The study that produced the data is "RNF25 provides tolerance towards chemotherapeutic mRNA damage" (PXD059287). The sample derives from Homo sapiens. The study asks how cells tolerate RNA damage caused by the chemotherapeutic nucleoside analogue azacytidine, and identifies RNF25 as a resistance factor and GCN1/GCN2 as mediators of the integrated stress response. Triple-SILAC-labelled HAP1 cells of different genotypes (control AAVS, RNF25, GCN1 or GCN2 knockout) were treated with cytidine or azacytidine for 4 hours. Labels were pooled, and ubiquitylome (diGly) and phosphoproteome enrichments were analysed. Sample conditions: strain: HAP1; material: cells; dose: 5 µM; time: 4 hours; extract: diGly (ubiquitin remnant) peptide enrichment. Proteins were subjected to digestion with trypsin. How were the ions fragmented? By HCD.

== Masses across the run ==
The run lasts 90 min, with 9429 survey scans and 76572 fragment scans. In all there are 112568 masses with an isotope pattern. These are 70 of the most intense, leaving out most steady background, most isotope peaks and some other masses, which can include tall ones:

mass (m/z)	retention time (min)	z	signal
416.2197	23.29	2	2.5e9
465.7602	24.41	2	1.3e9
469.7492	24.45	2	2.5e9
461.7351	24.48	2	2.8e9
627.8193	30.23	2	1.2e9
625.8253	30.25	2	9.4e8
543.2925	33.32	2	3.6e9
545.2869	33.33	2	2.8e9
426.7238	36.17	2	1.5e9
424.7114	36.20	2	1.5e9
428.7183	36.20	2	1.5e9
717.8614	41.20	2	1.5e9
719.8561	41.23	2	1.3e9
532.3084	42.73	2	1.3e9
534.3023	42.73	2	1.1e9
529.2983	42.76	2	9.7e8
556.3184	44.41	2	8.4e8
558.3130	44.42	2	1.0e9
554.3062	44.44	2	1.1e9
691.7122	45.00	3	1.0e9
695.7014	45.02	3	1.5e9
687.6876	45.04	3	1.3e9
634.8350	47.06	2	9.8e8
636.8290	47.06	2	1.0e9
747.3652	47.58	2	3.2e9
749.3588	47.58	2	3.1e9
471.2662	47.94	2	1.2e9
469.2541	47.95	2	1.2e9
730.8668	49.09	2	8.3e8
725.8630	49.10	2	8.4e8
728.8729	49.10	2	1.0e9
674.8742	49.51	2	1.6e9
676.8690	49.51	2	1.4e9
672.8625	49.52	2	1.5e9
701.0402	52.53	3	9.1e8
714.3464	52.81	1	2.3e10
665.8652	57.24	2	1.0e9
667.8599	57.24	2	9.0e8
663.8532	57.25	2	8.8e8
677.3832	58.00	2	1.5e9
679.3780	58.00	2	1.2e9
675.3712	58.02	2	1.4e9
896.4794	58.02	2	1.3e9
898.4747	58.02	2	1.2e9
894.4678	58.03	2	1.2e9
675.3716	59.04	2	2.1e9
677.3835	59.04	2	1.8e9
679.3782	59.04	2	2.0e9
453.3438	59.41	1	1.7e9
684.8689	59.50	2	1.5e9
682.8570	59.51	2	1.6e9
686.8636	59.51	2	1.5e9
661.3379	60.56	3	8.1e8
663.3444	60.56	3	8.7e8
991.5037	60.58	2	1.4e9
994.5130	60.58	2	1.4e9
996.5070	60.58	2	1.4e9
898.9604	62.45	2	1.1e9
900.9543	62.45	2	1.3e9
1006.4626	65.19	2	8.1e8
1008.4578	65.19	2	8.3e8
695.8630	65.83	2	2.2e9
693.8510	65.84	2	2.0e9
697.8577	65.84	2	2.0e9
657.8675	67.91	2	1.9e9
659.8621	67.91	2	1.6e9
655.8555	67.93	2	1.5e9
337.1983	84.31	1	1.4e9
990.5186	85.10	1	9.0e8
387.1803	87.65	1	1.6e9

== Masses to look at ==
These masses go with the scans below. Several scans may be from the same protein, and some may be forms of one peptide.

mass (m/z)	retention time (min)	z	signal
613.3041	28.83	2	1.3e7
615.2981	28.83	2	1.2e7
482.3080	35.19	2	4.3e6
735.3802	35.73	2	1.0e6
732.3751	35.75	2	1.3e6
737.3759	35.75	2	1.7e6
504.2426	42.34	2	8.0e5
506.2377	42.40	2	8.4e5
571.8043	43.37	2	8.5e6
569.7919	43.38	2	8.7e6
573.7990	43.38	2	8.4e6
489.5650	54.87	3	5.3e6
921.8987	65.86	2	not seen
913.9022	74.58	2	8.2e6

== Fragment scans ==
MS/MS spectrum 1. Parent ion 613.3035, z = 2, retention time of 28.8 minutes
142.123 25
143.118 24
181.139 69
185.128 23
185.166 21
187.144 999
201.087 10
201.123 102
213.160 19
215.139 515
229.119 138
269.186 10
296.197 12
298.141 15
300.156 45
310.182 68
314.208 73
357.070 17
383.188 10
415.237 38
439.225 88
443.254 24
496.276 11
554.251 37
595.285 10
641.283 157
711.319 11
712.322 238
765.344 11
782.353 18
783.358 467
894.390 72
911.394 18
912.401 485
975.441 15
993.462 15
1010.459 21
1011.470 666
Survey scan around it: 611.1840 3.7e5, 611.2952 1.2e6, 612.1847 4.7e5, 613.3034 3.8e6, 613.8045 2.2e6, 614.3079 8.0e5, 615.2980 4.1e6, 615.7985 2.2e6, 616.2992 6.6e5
Peptide candidates:
  TIVEAASDEER(+6.02) - high, 99%
From: Histone PARylation factor 1 (HPF1, Q9NWY4)
Peak annotations: 181.139 (y1), 185.166 (int. IV-CO), 187.144 (a2), 201.087 (int. EA), 201.123 (int. VE-CO), 213.160 (int. IV), 215.139 (b2), 229.119 (int. VE), 296.197 (b3-H2O), 300.156 (int. VEA), 310.182 (y2), 314.208 (b3), 439.225 (y3), 443.254 (b4), 496.276 (b5-H2O), 554.251 (y4), 641.283 (y5), 712.322 (y6), 765.344 (y7-H2O), 783.358 (y7), 894.390 (y8-H2O), 912.401 (y8), 993.462 (y9-H2O), 1011.470 (y9)

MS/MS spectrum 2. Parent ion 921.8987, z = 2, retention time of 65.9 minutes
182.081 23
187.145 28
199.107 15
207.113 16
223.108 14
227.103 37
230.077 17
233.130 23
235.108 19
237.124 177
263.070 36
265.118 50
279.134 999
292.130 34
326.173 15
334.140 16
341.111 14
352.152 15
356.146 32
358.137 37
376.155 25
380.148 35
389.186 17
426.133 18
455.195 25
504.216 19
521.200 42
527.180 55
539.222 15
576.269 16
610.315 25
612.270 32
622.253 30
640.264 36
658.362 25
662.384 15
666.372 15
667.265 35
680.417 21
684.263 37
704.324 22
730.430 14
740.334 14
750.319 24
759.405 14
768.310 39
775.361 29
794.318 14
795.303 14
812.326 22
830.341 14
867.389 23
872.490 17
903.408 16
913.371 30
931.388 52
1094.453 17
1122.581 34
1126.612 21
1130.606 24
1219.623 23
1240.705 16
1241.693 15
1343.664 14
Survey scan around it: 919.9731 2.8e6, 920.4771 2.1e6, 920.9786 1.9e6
Peptide candidates:
  TYDM(+15.99)IQYYQNDIPY - high, 99%
From: Phosphatidylinositol 4-kinase alpha (PI4KA, P42356)
Peak annotations: 182.081 (y1), 230.077 (int. ND), 237.124 (a2), 263.070 (int. DM(+15.99)), 265.118 (b2), 279.134 (y2), 292.130 (int. QY), 326.173 (int. DIP), 352.152 (a3), 358.137 (int. QND), 376.155 (int. DM(+15.99)I), 380.148 (b3), 389.186 (int. M(+15.99)IQ), 426.133 (int. YDM(+15.99)), 455.195 (int. QYY), 504.216 (int. DM(+15.99)IQ), 521.200 (int. YQND), 527.180 (b4), 576.269 (b5-CH4SO), 612.270 (a5), 622.253 (b5-H2O), 640.264 (b5), 704.324 (b6-CH4SO), 750.319 (b6-H2O), 867.389 (b7-CH4SO), 931.388 (b7), 1094.453 (b8)

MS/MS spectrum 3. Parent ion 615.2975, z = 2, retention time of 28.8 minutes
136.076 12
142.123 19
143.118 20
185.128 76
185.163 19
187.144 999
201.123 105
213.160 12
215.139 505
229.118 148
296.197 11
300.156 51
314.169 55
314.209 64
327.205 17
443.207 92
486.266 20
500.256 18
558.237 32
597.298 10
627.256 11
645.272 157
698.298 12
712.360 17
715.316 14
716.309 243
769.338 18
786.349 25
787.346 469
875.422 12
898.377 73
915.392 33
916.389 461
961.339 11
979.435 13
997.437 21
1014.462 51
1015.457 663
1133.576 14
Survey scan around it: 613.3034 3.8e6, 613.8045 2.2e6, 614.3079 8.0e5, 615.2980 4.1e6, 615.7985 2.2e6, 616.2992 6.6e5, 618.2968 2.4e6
Compared with scan 1, this peptide measures about 3.99 Da heavier. Shared peaks include that scan's b2 and b3. Moved by the same mass: that scan's y1 to 185.128, y2 to 314.169, y4 to 558.237, y5 to 645.272, y6 to 716.309.
Peptide candidates:
  TIVEAASDEER(+10.01) - high, 99%
From: Histone PARylation factor 1 (HPF1, Q9NWY4)
Peak annotations: 185.128 (y1), 185.163 (int. IV-CO), 187.144 (a2), 201.123 (int. VE-CO), 213.160 (int. IV), 215.139 (b2), 229.118 (int. VE), 296.197 (b3-H2O), 300.156 (int. VEA), 314.169 (y2), 314.209 (b3), 558.237 (y4), 627.256 (y5-H2O), 645.272 (y5), 698.298 (y6-H2O), 716.309 (y6), 769.338 (y7-H2O), 787.346 (y7), 898.377 (y8-H2O), 916.389 (y8), 1015.457 (y9)

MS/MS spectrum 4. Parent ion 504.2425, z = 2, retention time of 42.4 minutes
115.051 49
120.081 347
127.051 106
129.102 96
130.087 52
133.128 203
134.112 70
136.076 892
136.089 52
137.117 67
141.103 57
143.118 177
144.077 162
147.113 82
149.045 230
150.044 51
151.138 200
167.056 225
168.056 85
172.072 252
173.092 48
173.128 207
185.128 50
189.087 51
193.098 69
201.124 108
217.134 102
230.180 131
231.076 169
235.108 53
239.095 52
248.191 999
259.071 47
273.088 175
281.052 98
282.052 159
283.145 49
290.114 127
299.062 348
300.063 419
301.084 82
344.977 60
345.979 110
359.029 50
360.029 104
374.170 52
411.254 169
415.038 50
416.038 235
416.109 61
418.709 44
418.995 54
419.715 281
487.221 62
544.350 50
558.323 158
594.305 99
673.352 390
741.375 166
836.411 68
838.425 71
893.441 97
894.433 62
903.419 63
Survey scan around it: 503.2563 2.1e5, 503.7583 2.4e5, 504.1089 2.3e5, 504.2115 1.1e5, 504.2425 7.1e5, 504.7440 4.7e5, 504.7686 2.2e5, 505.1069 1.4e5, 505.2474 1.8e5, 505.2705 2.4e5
Peptide candidates:
  NGYDFYPK(+4.03) - high, 99%
From: Tripeptidyl-peptidase 2 (TPP2, P29144)
Peak annotations: 120.081 (Imm-F), 133.128 (y1-H2O), 134.112 (y1-NH3), 136.076 (Imm-Y), 144.077 (a2), 151.138 (y1), 172.072 (b2), 230.180 (y2-H2O), 248.191 (y2), 411.254 (y3), 418.709 (y6++), 558.323 (y4), 673.352 (y5), 836.411 (y6), 893.441 (y7)

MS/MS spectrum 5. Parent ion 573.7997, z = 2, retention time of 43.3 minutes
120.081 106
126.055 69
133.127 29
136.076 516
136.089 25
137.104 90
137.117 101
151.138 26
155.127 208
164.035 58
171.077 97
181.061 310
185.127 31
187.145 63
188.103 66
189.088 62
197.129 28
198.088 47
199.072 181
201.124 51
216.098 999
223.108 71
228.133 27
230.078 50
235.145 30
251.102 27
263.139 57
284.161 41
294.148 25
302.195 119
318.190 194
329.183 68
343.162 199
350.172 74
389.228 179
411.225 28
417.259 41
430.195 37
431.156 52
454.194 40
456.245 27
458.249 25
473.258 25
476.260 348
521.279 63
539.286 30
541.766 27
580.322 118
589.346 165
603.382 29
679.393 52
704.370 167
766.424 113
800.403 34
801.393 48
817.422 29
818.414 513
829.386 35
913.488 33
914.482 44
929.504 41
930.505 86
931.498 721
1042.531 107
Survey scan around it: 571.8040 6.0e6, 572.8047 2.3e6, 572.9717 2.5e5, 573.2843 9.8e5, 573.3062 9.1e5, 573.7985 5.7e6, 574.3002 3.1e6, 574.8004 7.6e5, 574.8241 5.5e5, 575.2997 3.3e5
Peptide candidates:
  SQLNDISSFK(+8.01) - high, 99%
From: DCN1-like protein 5 (DCUN1D5, Q9BTE7)
Peak annotations: 120.081 (Imm-F), 137.117 (y1-H2O), 155.127 (y1), 188.103 (a2), 198.088 (b2-H2O), 199.072 (b2-NH3), 201.124 (int. IS), 216.098 (b2), 228.133 (int. LN), 230.078 (int. ND), 302.195 (y2), 329.183 (b3), 343.162 (int. LND), 389.228 (y3), 430.195 (int. NDIS), 456.245 (int. LNDI), 458.249 (y4-H2O), 476.260 (y4), 521.279 (y9-H2O++), 589.346 (y5), 704.370 (y6), 800.403 (y7-H2O), 801.393 (y7-NH3), 818.414 (y7), 913.488 (y8-H2O), 931.498 (y8), 1042.531 (y9-NH3)

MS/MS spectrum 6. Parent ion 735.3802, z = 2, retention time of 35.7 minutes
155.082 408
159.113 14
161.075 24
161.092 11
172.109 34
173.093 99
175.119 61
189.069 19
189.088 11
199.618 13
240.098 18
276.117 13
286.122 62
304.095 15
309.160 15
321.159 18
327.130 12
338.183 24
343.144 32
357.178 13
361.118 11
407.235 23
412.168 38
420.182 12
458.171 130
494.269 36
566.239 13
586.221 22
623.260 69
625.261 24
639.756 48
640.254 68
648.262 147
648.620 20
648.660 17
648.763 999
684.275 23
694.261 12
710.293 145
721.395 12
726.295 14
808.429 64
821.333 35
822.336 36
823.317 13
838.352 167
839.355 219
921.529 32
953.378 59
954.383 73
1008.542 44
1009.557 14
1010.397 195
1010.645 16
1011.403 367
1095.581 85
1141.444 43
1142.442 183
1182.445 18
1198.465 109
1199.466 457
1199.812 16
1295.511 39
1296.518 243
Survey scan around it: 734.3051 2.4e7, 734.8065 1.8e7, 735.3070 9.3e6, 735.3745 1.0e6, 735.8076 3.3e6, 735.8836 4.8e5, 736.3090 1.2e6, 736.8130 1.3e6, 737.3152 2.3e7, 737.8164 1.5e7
Peptide candidates:
  TSSVSSISQVSPER(+6.02) - medium, 75%
From: Phosphatidylinositol 4-kinase alpha (PI4KA, P42356), if the peptide is right
Peak annotations: 161.092 (a2), 189.088 (b2), 276.117 (b3), 357.178 (b4-H2O), 407.235 (y3), 494.269 (y4), 721.395 (y6), 808.429 (y7), 1008.542 (y9), 1095.581 (y10)

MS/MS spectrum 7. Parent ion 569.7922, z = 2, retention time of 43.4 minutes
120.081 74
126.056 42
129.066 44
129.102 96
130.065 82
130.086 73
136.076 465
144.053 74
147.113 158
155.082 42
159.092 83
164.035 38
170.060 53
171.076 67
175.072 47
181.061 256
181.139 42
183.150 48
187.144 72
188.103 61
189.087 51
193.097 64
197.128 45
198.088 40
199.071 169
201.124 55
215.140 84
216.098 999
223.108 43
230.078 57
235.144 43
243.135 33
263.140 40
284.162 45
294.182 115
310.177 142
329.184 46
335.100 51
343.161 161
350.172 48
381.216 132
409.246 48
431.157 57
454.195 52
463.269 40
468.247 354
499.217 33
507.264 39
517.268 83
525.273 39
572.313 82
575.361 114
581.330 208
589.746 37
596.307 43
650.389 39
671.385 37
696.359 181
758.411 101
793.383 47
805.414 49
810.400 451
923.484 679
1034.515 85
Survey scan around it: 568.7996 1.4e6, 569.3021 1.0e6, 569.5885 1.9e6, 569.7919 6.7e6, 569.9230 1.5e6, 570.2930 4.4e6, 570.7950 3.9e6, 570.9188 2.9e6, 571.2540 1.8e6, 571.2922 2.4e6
Compared with scan 5, the neutral mass is about 8.02 Da lighter. Recurring here: that scan's b2 and b3. Moved by the same mass: scan 5's y1 to 147.113, y2 to 294.182, y3 to 381.216, y4 to 468.247, y5 to 581.330.
Peptide candidates:
  SQLNDISSFK - high, 99%
From: DCN1-like protein 5 (DCUN1D5, Q9BTE7)
Peak annotations: 120.081 (Imm-F), 129.102 (y1-H2O), 130.086 (y1-NH3), 147.113 (y1), 175.072 (int. SS), 188.103 (a2), 198.088 (b2-H2O), 199.071 (b2-NH3), 201.124 (int. IS), 216.098 (b2), 230.078 (int. ND), 294.182 (y2), 329.184 (b3), 343.161 (int. LND), 381.216 (y3), 468.247 (y4), 517.268 (y9-H2O++), 581.330 (y5), 696.359 (y6), 793.383 (y7-NH3), 810.400 (y7), 923.484 (y8), 1034.515 (y9-NH3)

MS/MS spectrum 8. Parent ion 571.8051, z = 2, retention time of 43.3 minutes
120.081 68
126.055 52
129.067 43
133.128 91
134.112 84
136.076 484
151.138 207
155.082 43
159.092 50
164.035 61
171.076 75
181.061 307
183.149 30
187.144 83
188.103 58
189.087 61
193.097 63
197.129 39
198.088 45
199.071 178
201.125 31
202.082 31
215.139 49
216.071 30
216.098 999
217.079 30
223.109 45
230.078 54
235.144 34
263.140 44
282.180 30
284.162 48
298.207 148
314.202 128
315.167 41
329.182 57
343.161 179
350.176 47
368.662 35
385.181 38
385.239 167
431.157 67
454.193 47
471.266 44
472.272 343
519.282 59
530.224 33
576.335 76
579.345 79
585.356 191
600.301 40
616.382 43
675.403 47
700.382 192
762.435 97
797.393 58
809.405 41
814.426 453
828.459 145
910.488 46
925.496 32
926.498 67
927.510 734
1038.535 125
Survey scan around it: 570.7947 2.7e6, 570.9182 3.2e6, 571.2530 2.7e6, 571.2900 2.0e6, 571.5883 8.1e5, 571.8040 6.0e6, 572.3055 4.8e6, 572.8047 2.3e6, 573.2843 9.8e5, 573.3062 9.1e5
Relative to scan 7, the neutral mass is about 4.03 Da heavier. The peaks in common include scan 7's b2 and b3. Shifted by that mass: scan 7's y1 to 151.138, y2 to 298.207, y3 to 385.239, y4 to 472.272, y5 to 585.356.
Peptide candidates:
  SQLNDISSFK(+4.03) - high, 99%
From: DCN1-like protein 5 (DCUN1D5, Q9BTE7)
Peak annotations: 120.081 (Imm-F), 133.128 (y1-H2O), 134.112 (y1-NH3), 151.138 (y1), 188.103 (a2), 198.088 (b2-H2O), 199.071 (b2-NH3), 201.125 (int. IS), 202.082 (int. ND-CO), 216.098 (b2), 230.078 (int. ND), 298.207 (y2), 329.182 (b3), 343.161 (int. LND), 385.239 (y3), 472.272 (y4), 519.282 (y9-H2O++), 585.356 (y5), 700.382 (y6), 797.393 (y7-NH3), 814.426 (y7), 910.488 (y8-NH3), 927.510 (y8), 1038.535 (y9-NH3)

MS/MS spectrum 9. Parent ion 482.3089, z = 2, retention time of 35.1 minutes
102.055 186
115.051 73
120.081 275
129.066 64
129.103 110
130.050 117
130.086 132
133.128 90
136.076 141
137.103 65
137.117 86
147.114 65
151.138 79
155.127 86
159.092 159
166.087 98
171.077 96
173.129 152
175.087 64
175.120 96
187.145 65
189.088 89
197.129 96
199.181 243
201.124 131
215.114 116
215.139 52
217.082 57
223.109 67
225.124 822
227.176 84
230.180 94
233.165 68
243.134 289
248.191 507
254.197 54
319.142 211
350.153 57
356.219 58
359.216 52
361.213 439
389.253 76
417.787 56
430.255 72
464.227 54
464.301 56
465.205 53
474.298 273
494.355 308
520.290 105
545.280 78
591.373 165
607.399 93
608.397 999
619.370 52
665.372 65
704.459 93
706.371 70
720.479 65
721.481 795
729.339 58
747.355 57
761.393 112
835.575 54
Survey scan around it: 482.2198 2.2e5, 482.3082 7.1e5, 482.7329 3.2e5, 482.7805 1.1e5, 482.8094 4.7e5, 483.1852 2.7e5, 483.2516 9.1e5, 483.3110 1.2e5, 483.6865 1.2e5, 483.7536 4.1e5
Peptide candidates:
  ELK(+8.01)K(+8.01)FFK(+8.01) - low, 50%
From: Solute carrier family 25 member 43 (SLC25A43, Q8WUT9), if the peptide is right
Peak annotations: 102.055 (a1), 120.081 (Imm-F), 137.117 (y1-H2O), 155.127 (y1), 215.139 (a2), 225.124 (b2-H2O), 243.134 (b2), 417.787 (y6++), 704.459 (y5-NH3), 721.481 (y5)

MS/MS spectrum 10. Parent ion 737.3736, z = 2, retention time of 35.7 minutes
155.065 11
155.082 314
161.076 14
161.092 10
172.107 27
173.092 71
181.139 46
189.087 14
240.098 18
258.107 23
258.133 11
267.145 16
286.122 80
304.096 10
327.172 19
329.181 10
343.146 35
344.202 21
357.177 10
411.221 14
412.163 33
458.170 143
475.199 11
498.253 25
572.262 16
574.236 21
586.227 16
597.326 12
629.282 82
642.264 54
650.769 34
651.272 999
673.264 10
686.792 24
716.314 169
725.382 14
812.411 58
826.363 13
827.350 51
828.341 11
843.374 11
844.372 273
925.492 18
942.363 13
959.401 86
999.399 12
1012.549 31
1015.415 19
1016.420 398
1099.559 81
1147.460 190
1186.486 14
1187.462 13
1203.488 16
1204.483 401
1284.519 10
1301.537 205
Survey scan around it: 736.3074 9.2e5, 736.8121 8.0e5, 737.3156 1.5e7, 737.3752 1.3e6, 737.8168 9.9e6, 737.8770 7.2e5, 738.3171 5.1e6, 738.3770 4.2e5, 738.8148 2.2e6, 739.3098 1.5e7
Peptide candidates:
  TSSVSSISQVSPER(+10.01) - fairly high, 90%
From: Phosphatidylinositol 4-kinase alpha (PI4KA, P42356)
Peak annotations: 161.092 (a2), 189.087 (b2), 258.107 (b3-H2O), 357.177 (b4-H2O), 411.221 (y3), 498.253 (y4), 597.326 (y5), 725.382 (y6), 812.411 (y7), 925.492 (y8), 1099.559 (y10)

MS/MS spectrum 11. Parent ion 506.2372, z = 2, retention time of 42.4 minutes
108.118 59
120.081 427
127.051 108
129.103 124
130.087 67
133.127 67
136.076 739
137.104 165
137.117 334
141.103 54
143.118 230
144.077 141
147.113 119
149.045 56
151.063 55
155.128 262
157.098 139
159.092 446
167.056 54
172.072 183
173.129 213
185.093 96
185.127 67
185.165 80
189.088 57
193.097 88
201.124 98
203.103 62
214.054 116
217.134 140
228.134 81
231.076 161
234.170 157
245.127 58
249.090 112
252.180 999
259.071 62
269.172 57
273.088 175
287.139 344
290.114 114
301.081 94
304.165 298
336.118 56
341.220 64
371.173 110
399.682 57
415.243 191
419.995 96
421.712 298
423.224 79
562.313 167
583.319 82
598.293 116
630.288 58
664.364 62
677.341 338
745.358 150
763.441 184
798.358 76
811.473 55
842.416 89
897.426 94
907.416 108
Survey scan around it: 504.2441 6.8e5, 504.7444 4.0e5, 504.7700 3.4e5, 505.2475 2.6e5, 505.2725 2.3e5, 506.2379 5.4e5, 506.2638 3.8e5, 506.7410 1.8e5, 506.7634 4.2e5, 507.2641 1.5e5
Against scan 4, the neutral mass is about 3.99 Da heavier. Shared peaks include scan 4's b2. Shifted by that mass: that scan's y1 to 155.128, y2 to 252.180, y3 to 415.243, y4 to 562.313, y5 to 677.341.
Peptide candidates:
  NGYDFYPK(+8.01) - high, 99%
From: Tripeptidyl-peptidase 2 (TPP2, P29144)
Peak annotations: 120.081 (Imm-F), 136.076 (Imm-Y), 137.117 (y1-H2O), 144.077 (a2), 155.128 (y1), 172.072 (b2), 234.170 (y2-H2O), 252.180 (y2), 336.118 (int. GYD), 415.243 (y3), 562.313 (y4), 677.341 (y5), 897.426 (y7)

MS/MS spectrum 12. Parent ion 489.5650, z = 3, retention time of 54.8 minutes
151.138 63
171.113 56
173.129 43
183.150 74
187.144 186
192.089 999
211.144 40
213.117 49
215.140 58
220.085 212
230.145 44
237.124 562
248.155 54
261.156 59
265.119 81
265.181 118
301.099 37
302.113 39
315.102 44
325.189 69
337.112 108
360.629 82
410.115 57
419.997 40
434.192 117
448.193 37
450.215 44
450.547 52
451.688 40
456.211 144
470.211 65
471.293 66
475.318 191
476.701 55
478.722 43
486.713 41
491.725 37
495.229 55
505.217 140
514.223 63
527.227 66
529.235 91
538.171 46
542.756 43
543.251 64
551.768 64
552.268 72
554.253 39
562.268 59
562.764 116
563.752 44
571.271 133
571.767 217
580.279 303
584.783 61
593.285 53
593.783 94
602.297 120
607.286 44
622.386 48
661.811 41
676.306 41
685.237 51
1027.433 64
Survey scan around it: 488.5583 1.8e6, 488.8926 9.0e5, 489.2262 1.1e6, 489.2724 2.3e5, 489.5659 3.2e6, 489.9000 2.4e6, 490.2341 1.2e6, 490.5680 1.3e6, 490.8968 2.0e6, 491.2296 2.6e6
Peptide candidates: unassigned

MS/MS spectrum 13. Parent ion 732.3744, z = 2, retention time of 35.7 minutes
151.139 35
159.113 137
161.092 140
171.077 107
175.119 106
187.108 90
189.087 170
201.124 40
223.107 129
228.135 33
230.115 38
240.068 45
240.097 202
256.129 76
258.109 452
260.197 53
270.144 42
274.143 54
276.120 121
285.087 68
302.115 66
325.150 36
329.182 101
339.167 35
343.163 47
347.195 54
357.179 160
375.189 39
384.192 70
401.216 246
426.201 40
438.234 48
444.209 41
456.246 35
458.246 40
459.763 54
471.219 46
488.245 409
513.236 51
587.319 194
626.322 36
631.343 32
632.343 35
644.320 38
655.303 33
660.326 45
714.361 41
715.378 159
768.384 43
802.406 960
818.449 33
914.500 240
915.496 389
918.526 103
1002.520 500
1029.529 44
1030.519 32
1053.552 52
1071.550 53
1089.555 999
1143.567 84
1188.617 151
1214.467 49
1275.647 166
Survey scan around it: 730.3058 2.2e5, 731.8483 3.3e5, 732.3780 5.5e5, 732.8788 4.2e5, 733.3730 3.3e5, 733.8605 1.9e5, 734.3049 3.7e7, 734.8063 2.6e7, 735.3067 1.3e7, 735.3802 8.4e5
Against scan 10, this peptide measures about 10.00 Da lighter. Shared peaks include scan 10's b2. Moved by the same mass: scan 10's y3 to 401.216, y4 to 488.245, y5 to 587.319, y6 to 715.378, y7 to 802.406.
Peptide candidates:
  TSSVSSISQVSPER - high, 99%
From: Phosphatidylinositol 4-kinase alpha (PI4KA, P42356)
Peak annotations: 159.113 (int. SV-CO), 161.092 (a2), 171.077 (b2-H2O), 175.119 (y1), 187.108 (int. SV), 189.087 (b2), 201.124 (int. SI), 228.135 (int. QV), 256.129 (int. SSV-H2O), 258.109 (b3-H2O), 274.143 (int. SSV), 276.120 (b3), 329.182 (int. ISQ), 347.195 (a4), 357.179 (b4-H2O), 375.189 (b4), 384.192 (y3-NH3), 401.216 (y3), 444.209 (b5-H2O), 458.246 (y8++), 471.219 (y4-NH3), 488.245 (y4), 587.319 (y5), 644.320 (b7-H2O), 715.378 (y6), 802.406 (y7), 915.496 (y8), 1002.520 (y9), 1071.550 (y10-H2O), 1089.555 (y10), 1143.567 (b12-NH3), 1188.617 (y11), 1275.647 (y12)

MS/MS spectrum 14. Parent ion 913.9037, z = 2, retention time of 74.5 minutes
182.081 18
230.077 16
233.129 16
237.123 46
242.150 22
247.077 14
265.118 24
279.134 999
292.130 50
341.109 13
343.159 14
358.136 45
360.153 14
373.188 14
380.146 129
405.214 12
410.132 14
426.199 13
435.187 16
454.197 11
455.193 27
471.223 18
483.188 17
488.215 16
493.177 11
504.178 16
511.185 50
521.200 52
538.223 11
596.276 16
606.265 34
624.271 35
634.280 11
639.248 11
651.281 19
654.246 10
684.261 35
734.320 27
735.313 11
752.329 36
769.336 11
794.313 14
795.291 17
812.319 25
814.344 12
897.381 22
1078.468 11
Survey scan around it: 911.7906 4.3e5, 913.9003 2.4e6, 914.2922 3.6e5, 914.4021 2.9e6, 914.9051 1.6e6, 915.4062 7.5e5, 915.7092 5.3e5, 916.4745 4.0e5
Against scan 2, the neutral mass is about 15.99 Da lighter. Shared peaks include that scan's b2, b3, y1 and y2. Shifted by that mass: that scan's b4 to 511.185, b5 to 624.271.
Peptide candidates:
  TYDMIQYYQNDIPY - high, 99%
From: Phosphatidylinositol 4-kinase alpha (PI4KA, P42356)
Peak annotations: 182.081 (y1), 230.077 (int. ND), 237.123 (a2), 242.150 (int. IQ), 247.077 (int. DM), 265.118 (b2), 279.134 (y2), 292.130 (int. QY), 343.159 (int. NDI), 358.136 (int. QND), 373.188 (int. MIQ), 380.146 (b3), 405.214 (int. IQY), 455.193 (int. QYY), 471.223 (int. QNDI), 483.188 (a4), 488.215 (int. DMIQ), 493.177 (b4-H2O), 511.185 (b4), 521.200 (int. YQND), 596.276 (a5), 606.265 (b5-H2O), 624.271 (b5), 734.320 (b6-H2O), 752.329 (b6), 897.381 (b7-H2O)

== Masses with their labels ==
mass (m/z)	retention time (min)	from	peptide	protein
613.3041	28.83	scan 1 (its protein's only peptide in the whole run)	TIVEAASDEER(+6.02)	HPF1 (rests on one peptide)
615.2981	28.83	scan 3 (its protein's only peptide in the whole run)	TIVEAASDEER(+10.01)	HPF1 (rests on one peptide)
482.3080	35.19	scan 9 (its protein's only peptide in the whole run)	ELK(+8.01)K(+8.01)FFK(+8.01) (only a guess)	SLC25A43, if the peptide is right (rests on one peptide)
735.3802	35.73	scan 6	TSSVSSISQVSPER(+6.02) (uncertain)	PI4KA, if the peptide is right
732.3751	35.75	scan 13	TSSVSSISQVSPER	PI4KA
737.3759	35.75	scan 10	TSSVSSISQVSPER(+10.01)	PI4KA
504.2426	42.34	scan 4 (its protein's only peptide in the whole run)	NGYDFYPK(+4.03)	TPP2 (rests on one peptide)
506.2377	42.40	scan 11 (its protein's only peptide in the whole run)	NGYDFYPK(+8.01)	TPP2 (rests on one peptide)
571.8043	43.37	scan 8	SQLNDISSFK(+4.03)	DCUN1D5
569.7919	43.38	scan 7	SQLNDISSFK	DCUN1D5
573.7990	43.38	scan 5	SQLNDISSFK(+8.01)	DCUN1D5
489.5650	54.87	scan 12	unknown	-
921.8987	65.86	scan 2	TYDM(+15.99)IQYYQNDIPY	PI4KA
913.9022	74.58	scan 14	TYDMIQYYQNDIPY	PI4KA

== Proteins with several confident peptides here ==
- Scans 2, 10, 13 and 14: 2 peptides of Phosphatidylinositol 4-kinase alpha (PI4KA, P42356). These scans cover residues 255-268 and 2089-2102 of its 2102 residues. Scan 6 may belong here too.